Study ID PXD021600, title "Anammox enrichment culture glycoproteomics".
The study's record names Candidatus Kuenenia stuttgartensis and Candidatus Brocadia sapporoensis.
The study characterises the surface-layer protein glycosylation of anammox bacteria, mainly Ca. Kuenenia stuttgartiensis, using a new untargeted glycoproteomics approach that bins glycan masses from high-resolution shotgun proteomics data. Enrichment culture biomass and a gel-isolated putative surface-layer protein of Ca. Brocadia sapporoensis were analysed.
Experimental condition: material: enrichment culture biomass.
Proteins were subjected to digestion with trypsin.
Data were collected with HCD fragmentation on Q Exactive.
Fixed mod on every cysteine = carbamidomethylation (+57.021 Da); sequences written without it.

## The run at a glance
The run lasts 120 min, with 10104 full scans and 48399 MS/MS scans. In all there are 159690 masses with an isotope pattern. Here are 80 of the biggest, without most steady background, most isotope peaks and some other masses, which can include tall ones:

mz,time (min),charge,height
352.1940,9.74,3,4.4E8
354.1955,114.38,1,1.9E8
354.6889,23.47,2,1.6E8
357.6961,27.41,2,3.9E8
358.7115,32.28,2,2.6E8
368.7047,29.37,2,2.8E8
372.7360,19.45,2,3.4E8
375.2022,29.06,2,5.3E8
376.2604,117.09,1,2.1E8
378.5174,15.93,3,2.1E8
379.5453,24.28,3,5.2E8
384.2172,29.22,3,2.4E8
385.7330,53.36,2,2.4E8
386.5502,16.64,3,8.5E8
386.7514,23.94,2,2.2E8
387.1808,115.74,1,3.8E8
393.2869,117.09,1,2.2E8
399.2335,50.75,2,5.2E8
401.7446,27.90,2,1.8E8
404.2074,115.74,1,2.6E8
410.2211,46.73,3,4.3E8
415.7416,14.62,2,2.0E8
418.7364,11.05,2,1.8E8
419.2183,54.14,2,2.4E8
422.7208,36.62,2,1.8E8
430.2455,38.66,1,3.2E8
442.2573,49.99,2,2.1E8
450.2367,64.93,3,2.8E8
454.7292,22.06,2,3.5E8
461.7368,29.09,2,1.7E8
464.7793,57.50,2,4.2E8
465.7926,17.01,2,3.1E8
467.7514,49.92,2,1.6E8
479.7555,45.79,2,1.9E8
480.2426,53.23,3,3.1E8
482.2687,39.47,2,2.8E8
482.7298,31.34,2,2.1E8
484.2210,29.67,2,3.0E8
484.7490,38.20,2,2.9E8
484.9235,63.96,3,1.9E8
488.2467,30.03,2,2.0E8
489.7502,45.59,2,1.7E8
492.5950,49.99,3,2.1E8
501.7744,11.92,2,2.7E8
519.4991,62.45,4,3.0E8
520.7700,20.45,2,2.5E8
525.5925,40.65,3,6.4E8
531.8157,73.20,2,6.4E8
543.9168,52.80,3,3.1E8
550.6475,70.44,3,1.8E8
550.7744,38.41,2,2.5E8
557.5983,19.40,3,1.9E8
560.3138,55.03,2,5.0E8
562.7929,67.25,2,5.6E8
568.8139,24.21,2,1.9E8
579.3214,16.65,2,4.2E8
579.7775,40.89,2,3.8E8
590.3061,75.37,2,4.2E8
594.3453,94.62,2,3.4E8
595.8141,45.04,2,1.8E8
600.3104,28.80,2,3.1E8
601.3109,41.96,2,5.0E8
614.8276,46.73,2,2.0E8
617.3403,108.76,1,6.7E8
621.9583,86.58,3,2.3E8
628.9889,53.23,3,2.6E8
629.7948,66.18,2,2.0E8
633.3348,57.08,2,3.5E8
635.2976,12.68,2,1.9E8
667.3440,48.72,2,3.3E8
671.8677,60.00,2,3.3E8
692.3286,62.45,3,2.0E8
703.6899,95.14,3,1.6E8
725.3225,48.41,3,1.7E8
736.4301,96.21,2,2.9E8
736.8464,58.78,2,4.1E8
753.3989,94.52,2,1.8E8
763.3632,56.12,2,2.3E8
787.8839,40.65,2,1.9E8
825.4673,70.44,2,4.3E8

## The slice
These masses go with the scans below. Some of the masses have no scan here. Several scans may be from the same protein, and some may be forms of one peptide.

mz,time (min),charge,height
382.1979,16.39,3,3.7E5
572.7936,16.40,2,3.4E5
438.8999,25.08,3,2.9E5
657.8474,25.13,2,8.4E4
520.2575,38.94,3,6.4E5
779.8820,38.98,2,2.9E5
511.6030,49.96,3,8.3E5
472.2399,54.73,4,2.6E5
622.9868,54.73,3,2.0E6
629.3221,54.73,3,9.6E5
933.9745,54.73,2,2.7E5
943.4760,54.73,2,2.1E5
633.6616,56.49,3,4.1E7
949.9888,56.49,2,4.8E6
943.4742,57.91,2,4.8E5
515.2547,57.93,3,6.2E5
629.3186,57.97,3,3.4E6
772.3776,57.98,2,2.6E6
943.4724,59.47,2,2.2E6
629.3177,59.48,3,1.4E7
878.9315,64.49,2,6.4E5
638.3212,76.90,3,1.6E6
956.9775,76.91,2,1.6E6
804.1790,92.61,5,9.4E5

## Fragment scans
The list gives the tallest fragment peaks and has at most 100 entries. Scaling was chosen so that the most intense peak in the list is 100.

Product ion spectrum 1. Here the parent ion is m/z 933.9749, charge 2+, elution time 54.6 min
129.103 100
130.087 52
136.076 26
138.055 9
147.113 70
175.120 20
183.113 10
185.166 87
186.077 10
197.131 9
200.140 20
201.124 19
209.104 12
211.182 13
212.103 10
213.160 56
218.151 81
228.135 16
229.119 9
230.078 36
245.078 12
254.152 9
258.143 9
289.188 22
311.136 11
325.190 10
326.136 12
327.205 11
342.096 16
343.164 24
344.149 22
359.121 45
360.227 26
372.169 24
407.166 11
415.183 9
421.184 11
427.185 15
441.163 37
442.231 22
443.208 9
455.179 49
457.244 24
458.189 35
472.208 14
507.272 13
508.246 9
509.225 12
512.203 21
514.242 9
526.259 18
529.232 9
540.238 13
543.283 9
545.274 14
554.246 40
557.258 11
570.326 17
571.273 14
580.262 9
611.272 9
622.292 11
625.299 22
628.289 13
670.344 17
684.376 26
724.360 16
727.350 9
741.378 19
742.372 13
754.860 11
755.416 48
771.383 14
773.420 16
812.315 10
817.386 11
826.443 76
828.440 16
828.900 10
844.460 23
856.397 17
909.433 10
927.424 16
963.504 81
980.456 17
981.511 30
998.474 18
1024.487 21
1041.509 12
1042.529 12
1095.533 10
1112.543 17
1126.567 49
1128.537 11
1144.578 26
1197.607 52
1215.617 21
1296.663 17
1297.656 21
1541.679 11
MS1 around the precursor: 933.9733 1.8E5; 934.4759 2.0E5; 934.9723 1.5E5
Call: VLNDEVAYHAANID(-h2o)AAAK, probability 90%
Labelled peaks: 129.103 y1-H2O; 185.166 a2; 218.151 y2; 963.504 y10; 826.443 y9; 147.113 y1; 213.160 b2; 130.087 y1-NH3; 1197.607 y12; 1126.567 y11; 755.416 y8; 359.121 int. NDE; 554.246 b5-NH3; 230.078 int. ND; 458.189 int. NDEV; 136.076 imm Y; 360.227 y4; 684.376 y7; 343.164 int. LND; 372.169 int. AYH; 457.244 y5; 289.188 y3; 442.231 b4; 344.149 int. DEV; 1024.487 b9-NH3; 1297.656 y13 M+1; 200.140 y2-H2O; 201.124 y2-NH3; 741.378 b7; 1296.663 y13; 570.326 y6; 670.344 b6; 1112.543 b10; 228.135 int. LN; 724.360 b7-NH3; 472.208 int. LNDE; 571.273 b5; 1041.509 b9; 326.136 int. DEV-H2O; 209.104 int. HA; 245.078 int. DE; 327.205 b3; 311.136 int. D(-h2o)AAA; 415.183 int. DEVA; 543.283 a5; 443.208 int. AYHA; 229.119 int. EV

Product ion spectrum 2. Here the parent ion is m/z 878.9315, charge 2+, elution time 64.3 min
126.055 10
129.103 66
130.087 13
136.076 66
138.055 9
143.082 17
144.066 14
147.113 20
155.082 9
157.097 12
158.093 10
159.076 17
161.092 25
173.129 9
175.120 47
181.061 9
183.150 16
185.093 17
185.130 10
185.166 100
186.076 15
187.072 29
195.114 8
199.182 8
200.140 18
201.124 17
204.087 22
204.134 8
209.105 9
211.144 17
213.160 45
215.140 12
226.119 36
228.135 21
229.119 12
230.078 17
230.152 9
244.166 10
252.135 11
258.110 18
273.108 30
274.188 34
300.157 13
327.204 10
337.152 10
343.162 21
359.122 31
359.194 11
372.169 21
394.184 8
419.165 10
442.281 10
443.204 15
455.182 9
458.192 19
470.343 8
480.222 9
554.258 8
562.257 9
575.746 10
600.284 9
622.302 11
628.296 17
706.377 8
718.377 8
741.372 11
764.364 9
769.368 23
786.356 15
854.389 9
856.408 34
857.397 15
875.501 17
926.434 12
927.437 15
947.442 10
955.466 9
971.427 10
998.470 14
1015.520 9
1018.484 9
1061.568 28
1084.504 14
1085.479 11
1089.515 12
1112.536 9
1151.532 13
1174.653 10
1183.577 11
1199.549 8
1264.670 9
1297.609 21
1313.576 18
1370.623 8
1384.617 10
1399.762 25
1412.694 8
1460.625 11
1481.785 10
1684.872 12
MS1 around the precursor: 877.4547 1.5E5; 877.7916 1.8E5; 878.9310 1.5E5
Against scan 1, this peptide measures about 110.09 Da lighter. Shared peaks include scan 1's b2, b3, b7 and b10.
Call: VLNDEVAYHAANIDAAA, probability 65%
Labelled peaks: 185.166 a2; 136.076 imm Y; 213.160 b2; 161.092 y2; 1297.609 b12; 628.296 y7-NH3; 143.082 y2-H2O; 998.470 y10-H2O; 741.372 b7; 1183.577 b11; 327.204 b3; 1112.536 b10

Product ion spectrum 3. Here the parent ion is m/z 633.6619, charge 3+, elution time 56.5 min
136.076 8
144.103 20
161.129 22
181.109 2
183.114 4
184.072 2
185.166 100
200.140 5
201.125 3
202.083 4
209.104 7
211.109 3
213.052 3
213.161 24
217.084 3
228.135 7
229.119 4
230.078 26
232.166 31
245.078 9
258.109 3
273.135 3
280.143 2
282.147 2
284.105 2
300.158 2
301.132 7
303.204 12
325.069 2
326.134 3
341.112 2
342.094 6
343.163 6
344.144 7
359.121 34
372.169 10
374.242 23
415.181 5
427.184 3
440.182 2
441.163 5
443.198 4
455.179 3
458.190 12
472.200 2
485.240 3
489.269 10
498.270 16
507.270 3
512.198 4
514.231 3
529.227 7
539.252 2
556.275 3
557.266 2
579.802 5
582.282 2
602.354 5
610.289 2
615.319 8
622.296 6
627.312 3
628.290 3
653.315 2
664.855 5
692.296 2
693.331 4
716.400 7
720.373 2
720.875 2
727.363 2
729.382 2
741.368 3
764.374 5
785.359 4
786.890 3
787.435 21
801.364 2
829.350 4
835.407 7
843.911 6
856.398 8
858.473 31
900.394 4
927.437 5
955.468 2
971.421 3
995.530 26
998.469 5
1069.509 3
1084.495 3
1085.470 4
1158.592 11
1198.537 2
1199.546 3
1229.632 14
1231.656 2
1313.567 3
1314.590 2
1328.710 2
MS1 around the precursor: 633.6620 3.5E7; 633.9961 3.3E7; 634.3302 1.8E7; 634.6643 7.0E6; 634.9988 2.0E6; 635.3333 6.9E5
Call: no peptide assigned

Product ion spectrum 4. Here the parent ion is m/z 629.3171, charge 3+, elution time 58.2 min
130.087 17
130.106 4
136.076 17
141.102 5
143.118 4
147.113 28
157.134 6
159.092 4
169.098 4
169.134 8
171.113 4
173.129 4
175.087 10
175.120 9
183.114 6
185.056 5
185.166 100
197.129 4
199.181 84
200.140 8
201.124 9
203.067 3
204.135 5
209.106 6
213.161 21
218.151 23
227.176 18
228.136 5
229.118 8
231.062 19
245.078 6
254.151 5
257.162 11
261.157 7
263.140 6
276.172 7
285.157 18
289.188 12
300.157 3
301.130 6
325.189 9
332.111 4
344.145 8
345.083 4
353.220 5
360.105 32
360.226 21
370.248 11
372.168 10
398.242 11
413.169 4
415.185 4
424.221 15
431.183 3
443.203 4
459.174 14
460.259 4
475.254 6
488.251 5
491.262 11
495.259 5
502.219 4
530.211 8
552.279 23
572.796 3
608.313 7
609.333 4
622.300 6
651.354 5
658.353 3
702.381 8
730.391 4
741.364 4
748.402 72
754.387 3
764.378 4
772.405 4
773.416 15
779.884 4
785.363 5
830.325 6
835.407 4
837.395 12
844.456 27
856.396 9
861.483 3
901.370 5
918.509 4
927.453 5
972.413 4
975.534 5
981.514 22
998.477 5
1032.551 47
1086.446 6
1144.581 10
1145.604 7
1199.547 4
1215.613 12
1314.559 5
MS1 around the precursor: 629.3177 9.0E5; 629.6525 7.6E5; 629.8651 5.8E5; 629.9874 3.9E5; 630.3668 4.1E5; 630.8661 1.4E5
Compared with scan 1, this peptide measures about 18.99 Da heavier. The peaks in common include scan 1's b2, y1, y2, y3 and y4.
Call: VLN(deam)DEVAYHAANIDAAAK, probability 98%
Labelled peaks: 185.166 a2; 360.105 int. N(deam)DE; 147.113 y1; 844.456 y9; 218.151 y2; 981.514 y10; 213.161 b2; 360.226 y4; 136.076 imm Y; 130.087 y1-NH3; 773.416 y8; 459.174 int. N(deam)DEV; 289.188 y3; 1215.613 y12; 837.395 y16 2+; 491.262 y10 2+; 372.168 int. AYH; 1144.581 y11; 201.124 y2-NH3; 200.140 y2-H2O; 344.145 int. LN(deam)D; 702.381 y7; 608.313 y12 2+; 475.254 y5; 779.884 y15 2+; 443.203 int. AYHA; 415.185 int. DEVA; 300.157 int. EVA; 572.796 y11 2+

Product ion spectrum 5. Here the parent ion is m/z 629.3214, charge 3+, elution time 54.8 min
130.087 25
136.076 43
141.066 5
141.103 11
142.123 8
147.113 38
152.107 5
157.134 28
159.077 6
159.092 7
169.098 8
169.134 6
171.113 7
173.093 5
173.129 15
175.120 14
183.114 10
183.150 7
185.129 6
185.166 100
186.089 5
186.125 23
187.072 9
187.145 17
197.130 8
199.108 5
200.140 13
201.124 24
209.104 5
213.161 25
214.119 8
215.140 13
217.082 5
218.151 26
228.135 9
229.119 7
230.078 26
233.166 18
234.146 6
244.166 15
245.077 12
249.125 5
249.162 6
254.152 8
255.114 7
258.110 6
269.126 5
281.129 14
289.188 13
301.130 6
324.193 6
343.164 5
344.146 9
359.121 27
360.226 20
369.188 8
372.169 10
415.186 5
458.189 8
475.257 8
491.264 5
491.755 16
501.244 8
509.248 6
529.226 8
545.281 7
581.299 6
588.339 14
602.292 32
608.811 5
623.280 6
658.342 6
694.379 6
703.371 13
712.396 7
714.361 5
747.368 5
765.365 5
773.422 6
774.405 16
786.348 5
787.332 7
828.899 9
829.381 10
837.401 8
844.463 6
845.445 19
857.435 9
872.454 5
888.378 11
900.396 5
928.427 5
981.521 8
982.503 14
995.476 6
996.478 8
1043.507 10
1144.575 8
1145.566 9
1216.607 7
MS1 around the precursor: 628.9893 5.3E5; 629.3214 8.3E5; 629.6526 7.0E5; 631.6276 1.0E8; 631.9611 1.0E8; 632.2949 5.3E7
Same precursor as scan 4, but 3 min earlier. A modification may sit on another residue here, which would move the fragments between the two sites. Shared peaks include that scan's b2, y1, y2, y3, y4, y5 and y16 2+.
Call: VLNDEVAYHAAN(deam)IDAAAK, probability 99%
Labelled peaks: 185.166 a2; 136.076 imm Y; 147.113 y1; 359.121 int. NDE; 218.151 y2; 130.087 y1-NH3; 213.161 b2; 201.124 y2-NH3; 360.226 y4; 845.445 y9; 491.755 y10 2+; 774.405 y8; 982.503 y10; 588.339 y6; 703.371 y7; 200.140 y2-H2O; 289.188 y3; 372.169 int. AYH; 1145.566 y11; 344.146 int. DEV; 214.119 int. AAA; 837.401 y16 2+; 475.257 y5; 458.189 int. NDEV; 1216.607 y12; 658.342 y13 2+; 258.110 int. AAN(deam); 415.186 int. DEVA; 343.164 int. LND; 608.811 y12 2+

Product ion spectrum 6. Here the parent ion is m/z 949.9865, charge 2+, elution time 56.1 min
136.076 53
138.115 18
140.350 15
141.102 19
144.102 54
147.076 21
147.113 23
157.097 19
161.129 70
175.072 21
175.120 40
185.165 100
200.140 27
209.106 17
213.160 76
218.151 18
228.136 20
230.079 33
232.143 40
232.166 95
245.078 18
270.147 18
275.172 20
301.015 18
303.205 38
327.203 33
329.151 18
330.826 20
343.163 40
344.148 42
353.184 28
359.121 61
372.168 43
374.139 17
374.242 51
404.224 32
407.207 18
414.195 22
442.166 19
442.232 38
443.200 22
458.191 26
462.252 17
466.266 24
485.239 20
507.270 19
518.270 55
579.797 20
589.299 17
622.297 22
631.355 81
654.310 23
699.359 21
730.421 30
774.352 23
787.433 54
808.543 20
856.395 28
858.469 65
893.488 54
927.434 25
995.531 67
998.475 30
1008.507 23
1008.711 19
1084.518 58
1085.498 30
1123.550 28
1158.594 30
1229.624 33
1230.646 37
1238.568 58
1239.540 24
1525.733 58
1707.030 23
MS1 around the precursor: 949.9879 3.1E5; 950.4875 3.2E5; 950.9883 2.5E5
Call: none found

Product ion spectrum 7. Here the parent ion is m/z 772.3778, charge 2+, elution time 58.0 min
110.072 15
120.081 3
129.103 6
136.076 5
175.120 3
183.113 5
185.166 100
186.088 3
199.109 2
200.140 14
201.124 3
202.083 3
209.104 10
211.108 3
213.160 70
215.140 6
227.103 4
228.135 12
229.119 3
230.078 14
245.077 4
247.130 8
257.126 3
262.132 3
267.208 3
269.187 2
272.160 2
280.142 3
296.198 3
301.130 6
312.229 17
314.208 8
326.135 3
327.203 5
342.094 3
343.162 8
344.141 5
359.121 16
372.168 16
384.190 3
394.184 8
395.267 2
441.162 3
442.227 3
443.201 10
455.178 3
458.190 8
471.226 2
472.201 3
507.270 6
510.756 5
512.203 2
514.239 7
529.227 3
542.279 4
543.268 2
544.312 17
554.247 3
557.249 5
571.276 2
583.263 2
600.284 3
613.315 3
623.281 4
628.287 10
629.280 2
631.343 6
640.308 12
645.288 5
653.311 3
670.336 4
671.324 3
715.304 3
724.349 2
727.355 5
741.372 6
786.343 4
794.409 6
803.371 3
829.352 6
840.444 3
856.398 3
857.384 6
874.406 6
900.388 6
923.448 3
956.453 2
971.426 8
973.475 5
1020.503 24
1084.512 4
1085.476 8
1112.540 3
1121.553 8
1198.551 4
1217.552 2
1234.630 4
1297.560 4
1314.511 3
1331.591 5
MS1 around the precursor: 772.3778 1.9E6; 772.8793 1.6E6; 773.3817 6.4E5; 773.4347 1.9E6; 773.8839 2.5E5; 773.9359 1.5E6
Compared with scan 1, this peptide measures about 323.19 Da lighter. The peaks in common include that scan's b2, b3, b4, b5, b6, b7 and b10. Moved by the same mass: that scan's y6 to 247.130 (y2 here), y10 to 640.308 (y6 here), y11 to 803.371 (y7 here), y12 to 874.406 (y8 here), y13 to 973.475 (y9 here).
Call: VLNDEVAYHAANID, probability 99%
Labelled peaks: 185.166 a2; 213.160 b2; 372.168 int. AYH; 359.121 int. NDE; 110.072 imm H; 230.078 int. ND; 200.140 int. LN-CO; 228.135 int. LN; 640.308 y6; 209.104 int. HA; 394.184 int. HAAN; 247.130 y2; 343.162 y3-H2O; 458.190 int. NDEV; 741.372 b7; 874.406 y8; 301.130 int. YH; 857.384 y8-NH3; 136.076 imm Y; 327.203 b3; 344.141 y3-NH3; 1331.591 y12; 973.475 y9; 786.343 y7-NH3; 245.077 int. DE; 670.336 b6; 1084.512 y10-H2O; 623.281 y6-NH3; 856.398 y8-H2O; 803.371 y7; 280.142 int. HAA; 442.227 b4; 554.247 b5-NH3; 186.088 int. AN; 257.126 int. AAN; 202.083 int. ND-CO; 653.311 b6-NH3; 229.119 y2-H2O; 1112.540 b10; 956.453 y9-NH3; 1217.552 y11; 724.349 b7-NH3; 571.276 b5

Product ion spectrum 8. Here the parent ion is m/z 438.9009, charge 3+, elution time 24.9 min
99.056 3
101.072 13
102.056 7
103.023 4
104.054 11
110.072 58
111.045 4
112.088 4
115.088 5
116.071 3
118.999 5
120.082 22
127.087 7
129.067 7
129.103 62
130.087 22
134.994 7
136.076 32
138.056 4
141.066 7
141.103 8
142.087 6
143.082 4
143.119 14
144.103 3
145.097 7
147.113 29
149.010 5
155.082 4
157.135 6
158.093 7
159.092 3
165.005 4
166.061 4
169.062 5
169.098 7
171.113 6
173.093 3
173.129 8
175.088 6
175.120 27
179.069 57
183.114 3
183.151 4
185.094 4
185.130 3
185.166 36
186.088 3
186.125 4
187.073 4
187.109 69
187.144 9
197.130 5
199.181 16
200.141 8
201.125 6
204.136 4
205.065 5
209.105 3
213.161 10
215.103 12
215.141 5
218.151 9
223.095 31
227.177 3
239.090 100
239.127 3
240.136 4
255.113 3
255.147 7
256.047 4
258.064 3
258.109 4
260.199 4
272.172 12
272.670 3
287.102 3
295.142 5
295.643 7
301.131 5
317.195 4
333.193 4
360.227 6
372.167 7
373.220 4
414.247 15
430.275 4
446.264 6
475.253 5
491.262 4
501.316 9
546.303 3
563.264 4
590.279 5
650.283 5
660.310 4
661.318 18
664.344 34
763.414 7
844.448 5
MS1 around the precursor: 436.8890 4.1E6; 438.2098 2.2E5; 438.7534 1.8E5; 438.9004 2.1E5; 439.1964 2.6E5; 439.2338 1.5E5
Compared with scan 1, this peptide measures about 552.25 Da lighter. Shared peaks include that scan's y1, y2 and y4.
Call: VAYHAANIDAAAK, probability 95%
Labelled peaks: 129.103 y1-H2O; 110.072 imm H; 136.076 imm Y; 147.113 y1; 130.087 y1-NH3; 143.119 a2; 218.151 y2; 200.141 y2-H2O; 145.097 y3 2+; 171.113 b2; 201.125 y2-NH3; 360.227 y4; 844.448 y9; 475.253 y5; 491.262 y10 2+

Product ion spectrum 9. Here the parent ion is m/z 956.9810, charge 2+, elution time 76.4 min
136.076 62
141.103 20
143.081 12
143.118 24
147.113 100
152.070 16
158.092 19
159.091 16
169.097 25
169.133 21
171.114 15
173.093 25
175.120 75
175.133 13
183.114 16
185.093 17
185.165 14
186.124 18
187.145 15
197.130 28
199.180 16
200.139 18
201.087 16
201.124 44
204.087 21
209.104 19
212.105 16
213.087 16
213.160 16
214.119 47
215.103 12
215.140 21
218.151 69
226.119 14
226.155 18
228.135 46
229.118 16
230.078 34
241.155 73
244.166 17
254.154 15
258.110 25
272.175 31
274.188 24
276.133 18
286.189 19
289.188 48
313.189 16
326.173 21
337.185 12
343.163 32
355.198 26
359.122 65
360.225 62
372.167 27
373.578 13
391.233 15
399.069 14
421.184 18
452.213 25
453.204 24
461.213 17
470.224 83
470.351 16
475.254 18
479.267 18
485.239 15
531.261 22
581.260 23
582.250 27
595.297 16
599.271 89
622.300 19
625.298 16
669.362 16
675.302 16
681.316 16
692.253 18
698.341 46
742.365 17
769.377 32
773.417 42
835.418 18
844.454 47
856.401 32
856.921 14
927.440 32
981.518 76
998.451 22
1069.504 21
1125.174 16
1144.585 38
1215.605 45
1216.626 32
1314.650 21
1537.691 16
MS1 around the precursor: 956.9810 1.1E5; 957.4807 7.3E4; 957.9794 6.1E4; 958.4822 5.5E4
Relative to scan 5, the neutral mass is about 27.01 Da heavier. The peaks in common include scan 5's y1, y2, y3, y4 and y5.
Call: (fo)-VLNDEVAYHAANIDAAAK, probability 85%
Labelled peaks: 147.113 y1; 599.271 b5; 470.224 b4; 981.518 y10; 241.155 b2; 218.151 y2; 359.122 int. NDE; 136.076 imm Y; 360.225 y4; 289.188 y3; 214.119 int. AAA; 844.454 y9; 228.135 int. LN; 698.341 b6; 1215.605 y12; 201.124 y2-NH3; 773.417 y8; 1144.585 y11; 230.078 int. ND; 343.163 int. LND; 769.377 b7; 372.167 int. AYH; 582.250 b5-NH3; 355.198 b3; 452.213 b4-H2O; 258.110 int. DAA; 453.204 b4-NH3; 143.118 int. VA-CO; 581.260 b5-H2O; 1069.504 b9; 209.104 int. HA; 475.254 y5; 200.139 y2-H2O; 213.160 a2; 681.316 b6-NH3; 229.118 int. EV; 171.114 int. VA; 337.185 b3-H2O; 143.081 int. AA

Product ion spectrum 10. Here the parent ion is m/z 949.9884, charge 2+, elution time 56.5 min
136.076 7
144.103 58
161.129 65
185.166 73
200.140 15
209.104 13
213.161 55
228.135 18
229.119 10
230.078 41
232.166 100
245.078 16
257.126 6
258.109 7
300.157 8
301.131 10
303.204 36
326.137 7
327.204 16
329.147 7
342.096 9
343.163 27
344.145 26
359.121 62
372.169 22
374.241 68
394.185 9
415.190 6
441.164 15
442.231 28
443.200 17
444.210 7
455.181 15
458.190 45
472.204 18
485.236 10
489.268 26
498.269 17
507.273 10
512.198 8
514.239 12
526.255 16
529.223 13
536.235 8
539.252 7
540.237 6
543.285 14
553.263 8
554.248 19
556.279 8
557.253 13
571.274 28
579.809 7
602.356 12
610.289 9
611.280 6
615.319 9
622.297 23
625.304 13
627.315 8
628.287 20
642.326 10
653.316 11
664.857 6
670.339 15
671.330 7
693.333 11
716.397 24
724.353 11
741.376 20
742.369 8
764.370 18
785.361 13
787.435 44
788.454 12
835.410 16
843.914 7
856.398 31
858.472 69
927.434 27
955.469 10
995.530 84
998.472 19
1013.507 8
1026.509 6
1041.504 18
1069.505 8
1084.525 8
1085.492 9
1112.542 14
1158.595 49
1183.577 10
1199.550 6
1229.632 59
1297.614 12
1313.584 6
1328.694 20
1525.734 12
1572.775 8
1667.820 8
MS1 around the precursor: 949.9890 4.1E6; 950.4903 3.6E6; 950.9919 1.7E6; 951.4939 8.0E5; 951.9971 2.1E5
Call: unknown

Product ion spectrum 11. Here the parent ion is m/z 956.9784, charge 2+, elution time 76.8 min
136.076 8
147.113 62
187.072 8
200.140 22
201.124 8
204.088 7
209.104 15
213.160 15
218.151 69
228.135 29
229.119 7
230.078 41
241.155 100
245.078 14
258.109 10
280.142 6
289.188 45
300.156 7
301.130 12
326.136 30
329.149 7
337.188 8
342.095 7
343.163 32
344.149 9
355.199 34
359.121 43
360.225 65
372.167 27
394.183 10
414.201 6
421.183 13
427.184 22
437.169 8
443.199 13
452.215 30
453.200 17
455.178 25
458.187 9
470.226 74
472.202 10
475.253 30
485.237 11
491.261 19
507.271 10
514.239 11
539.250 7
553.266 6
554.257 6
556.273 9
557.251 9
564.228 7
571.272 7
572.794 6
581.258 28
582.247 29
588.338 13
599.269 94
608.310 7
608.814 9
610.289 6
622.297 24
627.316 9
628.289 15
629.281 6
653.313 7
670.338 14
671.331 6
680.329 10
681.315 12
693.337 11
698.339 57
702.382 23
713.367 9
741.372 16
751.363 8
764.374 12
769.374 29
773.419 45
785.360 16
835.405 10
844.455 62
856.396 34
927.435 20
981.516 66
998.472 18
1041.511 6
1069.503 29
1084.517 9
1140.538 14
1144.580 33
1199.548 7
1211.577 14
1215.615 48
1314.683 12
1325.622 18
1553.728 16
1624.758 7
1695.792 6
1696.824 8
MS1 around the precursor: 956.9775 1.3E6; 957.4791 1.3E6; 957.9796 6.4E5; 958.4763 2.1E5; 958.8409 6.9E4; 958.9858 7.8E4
The same neutral mass and time as scan 9, whose y3, y4, y5, y8, y9, y10, y11 and y12 are here too. So this is probably the same peptide, although on its own this scan gives no match.
Call: unassigned

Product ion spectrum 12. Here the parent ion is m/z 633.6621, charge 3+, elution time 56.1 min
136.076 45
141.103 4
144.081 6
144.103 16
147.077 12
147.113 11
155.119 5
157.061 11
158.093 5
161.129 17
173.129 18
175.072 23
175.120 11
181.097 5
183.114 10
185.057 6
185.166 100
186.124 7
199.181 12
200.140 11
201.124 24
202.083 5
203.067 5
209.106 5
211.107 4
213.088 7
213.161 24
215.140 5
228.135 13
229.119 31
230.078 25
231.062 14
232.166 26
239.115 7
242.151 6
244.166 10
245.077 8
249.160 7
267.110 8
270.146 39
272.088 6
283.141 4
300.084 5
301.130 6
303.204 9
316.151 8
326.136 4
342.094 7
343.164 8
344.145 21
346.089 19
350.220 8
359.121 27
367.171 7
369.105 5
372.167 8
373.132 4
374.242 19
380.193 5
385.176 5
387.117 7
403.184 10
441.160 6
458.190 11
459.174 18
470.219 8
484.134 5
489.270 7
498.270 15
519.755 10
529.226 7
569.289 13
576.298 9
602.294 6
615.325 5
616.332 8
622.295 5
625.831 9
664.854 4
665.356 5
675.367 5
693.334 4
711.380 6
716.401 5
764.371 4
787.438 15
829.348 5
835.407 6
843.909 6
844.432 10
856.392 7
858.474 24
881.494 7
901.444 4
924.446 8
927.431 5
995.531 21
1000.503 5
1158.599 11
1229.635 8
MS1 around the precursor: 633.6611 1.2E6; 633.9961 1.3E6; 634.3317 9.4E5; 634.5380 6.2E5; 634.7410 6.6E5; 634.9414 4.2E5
Call: no peptide assigned

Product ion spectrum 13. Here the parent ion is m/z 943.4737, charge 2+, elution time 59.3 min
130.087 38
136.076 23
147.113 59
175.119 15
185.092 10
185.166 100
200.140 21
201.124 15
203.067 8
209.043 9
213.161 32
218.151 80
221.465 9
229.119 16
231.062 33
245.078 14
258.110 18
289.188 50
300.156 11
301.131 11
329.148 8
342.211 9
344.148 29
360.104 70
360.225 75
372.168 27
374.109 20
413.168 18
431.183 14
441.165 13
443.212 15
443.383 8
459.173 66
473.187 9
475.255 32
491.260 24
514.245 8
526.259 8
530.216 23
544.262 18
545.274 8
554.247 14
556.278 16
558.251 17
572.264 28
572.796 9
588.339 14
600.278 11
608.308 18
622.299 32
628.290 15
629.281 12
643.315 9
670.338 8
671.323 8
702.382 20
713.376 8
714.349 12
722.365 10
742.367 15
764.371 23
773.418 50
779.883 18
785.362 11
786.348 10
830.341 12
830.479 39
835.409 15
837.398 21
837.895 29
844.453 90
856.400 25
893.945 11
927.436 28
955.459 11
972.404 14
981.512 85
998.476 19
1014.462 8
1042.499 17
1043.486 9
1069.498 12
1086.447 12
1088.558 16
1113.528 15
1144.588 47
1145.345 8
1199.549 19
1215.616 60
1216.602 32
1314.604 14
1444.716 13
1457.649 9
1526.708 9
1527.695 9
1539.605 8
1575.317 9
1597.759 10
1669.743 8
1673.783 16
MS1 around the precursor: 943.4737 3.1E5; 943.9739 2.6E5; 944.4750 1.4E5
The same neutral mass as scan 4, at another charge. Recurring here: that scan's y10, y10 2+, y11, y11 2+, y12, y12 2+, y15 2+ and y16 2+.
Call: VLN(deam)DEVAYHAANIDAAAK, probability 99%
Labelled peaks: 185.166 a2; 844.453 y9; 981.512 y10; 218.151 y2; 360.225 y4; 360.104 int. N(deam)DE; 459.173 int. N(deam)DEV; 1215.616 y12; 147.113 y1; 773.418 y8; 289.188 y3; 1144.588 y11; 130.087 y1-NH3; 231.062 int. N(deam)D; 475.255 y5; 213.161 b2; 344.148 int. LN(deam)D; 837.895 y16 2+ M+1; 572.264 b5; 372.168 int. AYH; 491.260 y10 2+; 136.076 imm Y; 837.398 y16 2+; 200.140 y2-H2O; 702.382 y7; 779.883 y15 2+; 258.110 int. DAA; 544.262 a5; 608.308 y12 2+; 1042.499 b9; 229.119 int. LN(deam); 1673.783 y16; 742.367 b7; 201.124 y2-NH3; 1113.528 b10; 443.212 b4; 588.339 y6; 554.247 b5-H2O; 245.078 int. DE; 300.156 int. EVA; 301.131 int. YH; 893.945 y17 2+; 722.365 y14 2+; 1597.759 b15; 473.187 int. LN(deam)DE; 1526.708 b14; 572.796 y11 2+; 329.148 int. DAAA; 671.323 b6; 203.067 int. N(deam)D-CO

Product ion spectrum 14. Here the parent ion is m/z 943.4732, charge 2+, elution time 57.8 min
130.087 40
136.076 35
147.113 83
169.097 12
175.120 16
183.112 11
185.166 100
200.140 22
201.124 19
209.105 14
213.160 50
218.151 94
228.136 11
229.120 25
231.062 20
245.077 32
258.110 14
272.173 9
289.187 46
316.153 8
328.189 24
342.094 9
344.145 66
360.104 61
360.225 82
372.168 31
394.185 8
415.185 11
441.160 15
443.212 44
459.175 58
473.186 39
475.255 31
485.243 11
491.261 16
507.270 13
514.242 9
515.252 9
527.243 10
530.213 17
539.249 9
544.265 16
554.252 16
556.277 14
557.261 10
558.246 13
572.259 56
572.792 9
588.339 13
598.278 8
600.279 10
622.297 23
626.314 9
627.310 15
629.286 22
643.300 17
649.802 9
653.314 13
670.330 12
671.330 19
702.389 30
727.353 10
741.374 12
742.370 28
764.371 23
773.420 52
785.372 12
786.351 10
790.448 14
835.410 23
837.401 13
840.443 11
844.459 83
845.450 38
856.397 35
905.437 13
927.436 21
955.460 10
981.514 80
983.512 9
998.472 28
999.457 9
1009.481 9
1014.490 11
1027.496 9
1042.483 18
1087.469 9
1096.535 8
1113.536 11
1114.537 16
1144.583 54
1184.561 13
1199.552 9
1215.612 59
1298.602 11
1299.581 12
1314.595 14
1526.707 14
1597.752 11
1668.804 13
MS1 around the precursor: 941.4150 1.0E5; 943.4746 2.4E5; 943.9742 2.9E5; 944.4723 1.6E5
Same precursor as scan 13. Shared peaks include scan 13's y8, y9, y10, y10 2+, y11, y11 2+, y12 and y16 2+.
Call: VLN(deam)DEVAYHAANIDAAAK, probability 99%
Labelled peaks: 185.166 a2; 218.151 y2; 147.113 y1; 844.459 y9; 360.225 y4; 981.514 y10; 344.145 int. LN(deam)D; 360.104 int. N(deam)DE; 1215.612 y12; 459.175 int. N(deam)DEV; 572.259 b5; 1144.583 y11; 773.420 y8; 213.160 b2; 289.187 y3; 443.212 b4; 130.087 y1-NH3; 473.186 int. LN(deam)DE; 136.076 imm Y; 245.077 int. DE; 475.255 y5; 372.168 int. AYH; 702.389 y7; 742.370 b7; 229.120 int. LN(deam); 328.189 b3; 200.140 y2-H2O; 231.062 int. N(deam)D; 201.124 y2-NH3; 671.330 b6; 1042.483 b9; 544.265 a5; 491.261 y10 2+; 554.252 b5-H2O; 258.110 int. DAA; 209.105 int. HA; 1526.707 b14; 588.339 y6; 1184.561 b11; 653.314 b6-H2O; 837.401 y16 2+; 905.437 b8; 1668.804 b16; 1298.602 b12; 415.185 int. DEVA; 1597.752 b15; 1113.536 b10; 1014.490 a9; 228.136 int. NI; 557.261 b10 2+; 342.094 int. N(deam)DE-H2O; 649.802 b12 2+; 572.792 y11 2+; 394.185 int. HAAN

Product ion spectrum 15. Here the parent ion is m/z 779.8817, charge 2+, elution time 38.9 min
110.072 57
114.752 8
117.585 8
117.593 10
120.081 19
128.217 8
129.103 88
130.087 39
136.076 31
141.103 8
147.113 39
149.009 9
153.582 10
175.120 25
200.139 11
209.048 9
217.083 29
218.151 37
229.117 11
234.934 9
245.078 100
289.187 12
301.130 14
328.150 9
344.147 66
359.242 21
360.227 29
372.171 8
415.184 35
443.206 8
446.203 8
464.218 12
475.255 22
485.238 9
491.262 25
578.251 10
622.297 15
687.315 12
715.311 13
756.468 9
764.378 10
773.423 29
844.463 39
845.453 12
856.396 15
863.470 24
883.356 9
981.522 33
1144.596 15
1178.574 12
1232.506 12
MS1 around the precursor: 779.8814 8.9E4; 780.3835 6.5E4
Relative to scan 8, this peptide measures about 244.07 Da heavier. Recurring here: scan 8's y1, y2, y4, y5, y9 and y10 2+. Moved by the same mass: scan 8's b2 to 415.184 (b4 here).
Call: DEVAYHAANIDAAAK, probability 99%
Labelled peaks: 245.078 b2; 129.103 y1-H2O; 344.147 b3; 110.072 imm H; 130.087 y1-NH3; 844.463 y9; 147.113 y1; 218.151 y2; 415.184 b4; 981.522 y10; 136.076 imm Y; 360.227 y4; 217.083 a2; 773.423 y8; 491.262 y10 2+; 475.255 y5; 1144.596 y11; 301.130 int. YH; 715.311 b6; 687.315 a6; 289.187 y3; 200.139 y2-H2O; 578.251 b5; 372.171 int. AYH; 443.206 int. AYHA

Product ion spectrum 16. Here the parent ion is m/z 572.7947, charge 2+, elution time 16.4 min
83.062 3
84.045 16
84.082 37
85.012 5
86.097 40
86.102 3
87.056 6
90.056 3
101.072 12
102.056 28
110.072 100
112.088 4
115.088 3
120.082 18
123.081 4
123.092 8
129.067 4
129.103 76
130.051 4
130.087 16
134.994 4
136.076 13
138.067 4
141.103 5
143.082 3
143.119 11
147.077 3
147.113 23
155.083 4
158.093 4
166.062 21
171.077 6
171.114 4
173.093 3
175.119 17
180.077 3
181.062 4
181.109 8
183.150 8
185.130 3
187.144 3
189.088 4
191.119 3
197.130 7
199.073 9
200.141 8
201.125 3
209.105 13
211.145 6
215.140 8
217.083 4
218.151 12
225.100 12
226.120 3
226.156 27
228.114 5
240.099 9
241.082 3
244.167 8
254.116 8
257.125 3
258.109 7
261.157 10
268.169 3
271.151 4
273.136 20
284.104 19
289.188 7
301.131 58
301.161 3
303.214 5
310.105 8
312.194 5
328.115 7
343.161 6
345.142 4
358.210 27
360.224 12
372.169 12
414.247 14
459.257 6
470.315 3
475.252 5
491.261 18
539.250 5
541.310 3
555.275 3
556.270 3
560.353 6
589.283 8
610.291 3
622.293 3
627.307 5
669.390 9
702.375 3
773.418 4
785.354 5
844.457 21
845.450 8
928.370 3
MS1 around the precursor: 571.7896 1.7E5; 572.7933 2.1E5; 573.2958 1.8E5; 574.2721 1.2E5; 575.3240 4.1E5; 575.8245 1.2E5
Compared with scan 8, the neutral mass is about 170.11 Da lighter. Shared peaks include scan 8's y1, y2, y4, y5, y9 and y10 2+.
Call: YHAANIDAAAK, probability 99%
Labelled peaks: 110.072 imm H; 129.103 y1-H2O; 301.131 b2; 86.097 imm L/I; 84.082 imm K-NH3; 147.113 y1; 844.457 y9; 273.136 a2; 491.261 y10 2+; 130.087 y1-NH3; 136.076 imm Y; 372.169 b3; 218.151 y2; 360.224 y4; 200.141 y2-H2O; 258.109 int. DAA; 289.188 y3; 343.161 int. NID; 87.056 imm N; 475.252 y5; 785.354 b7; 773.418 y8; 201.125 y2-NH3; 702.375 y7; 257.125 int. AAN

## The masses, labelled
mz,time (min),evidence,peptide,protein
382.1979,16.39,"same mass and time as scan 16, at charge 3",YHAANIDAAAK,naxL
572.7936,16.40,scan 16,YHAANIDAAAK,naxL
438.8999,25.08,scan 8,VAYHAANIDAAAK,naxL
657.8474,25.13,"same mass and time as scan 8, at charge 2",VAYHAANIDAAAK,naxL
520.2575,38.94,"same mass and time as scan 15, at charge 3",DEVAYHAANIDAAAK,naxL
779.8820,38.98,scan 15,DEVAYHAANIDAAAK,naxL
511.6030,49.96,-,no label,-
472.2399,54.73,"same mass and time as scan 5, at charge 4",VLNDEVAYHAAN(deam)IDAAAK,naxL
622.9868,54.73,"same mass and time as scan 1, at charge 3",VLNDEVAYHAANID(-h2o)AAAK,naxL
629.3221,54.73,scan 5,VLNDEVAYHAAN(deam)IDAAAK,naxL
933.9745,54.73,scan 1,VLNDEVAYHAANID(-h2o)AAAK,naxL
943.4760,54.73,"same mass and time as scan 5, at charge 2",VLNDEVAYHAAN(deam)IDAAAK,naxL
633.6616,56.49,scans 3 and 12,no label,-
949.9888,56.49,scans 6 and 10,no label,-
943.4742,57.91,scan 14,VLN(deam)DEVAYHAANIDAAAK,naxL
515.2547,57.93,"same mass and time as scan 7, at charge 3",VLNDEVAYHAANID,naxL
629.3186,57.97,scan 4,VLN(deam)DEVAYHAANIDAAAK,naxL
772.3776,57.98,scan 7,VLNDEVAYHAANID,naxL
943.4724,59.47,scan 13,VLN(deam)DEVAYHAANIDAAAK,naxL
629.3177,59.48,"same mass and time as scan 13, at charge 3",VLN(deam)DEVAYHAANIDAAAK,naxL
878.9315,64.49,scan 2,VLNDEVAYHAANIDAAA (uncertain),"naxL, if the peptide is right"
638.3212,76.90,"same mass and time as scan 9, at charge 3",(fo)-VLNDEVAYHAANIDAAAK,naxL
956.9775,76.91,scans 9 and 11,(fo)-VLNDEVAYHAANIDAAAK,naxL
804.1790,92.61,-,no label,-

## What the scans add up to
- Scans 1, 4, 5, 7, 8, 9, 13, 14, 15 and 16: 5 peptides of Small soluble cyt c (naxL, Q1Q7P4, Kuenenia stuttgartiensis). These scans cover residues 85-102 of its 135 residues. Scan 2 may belong here too.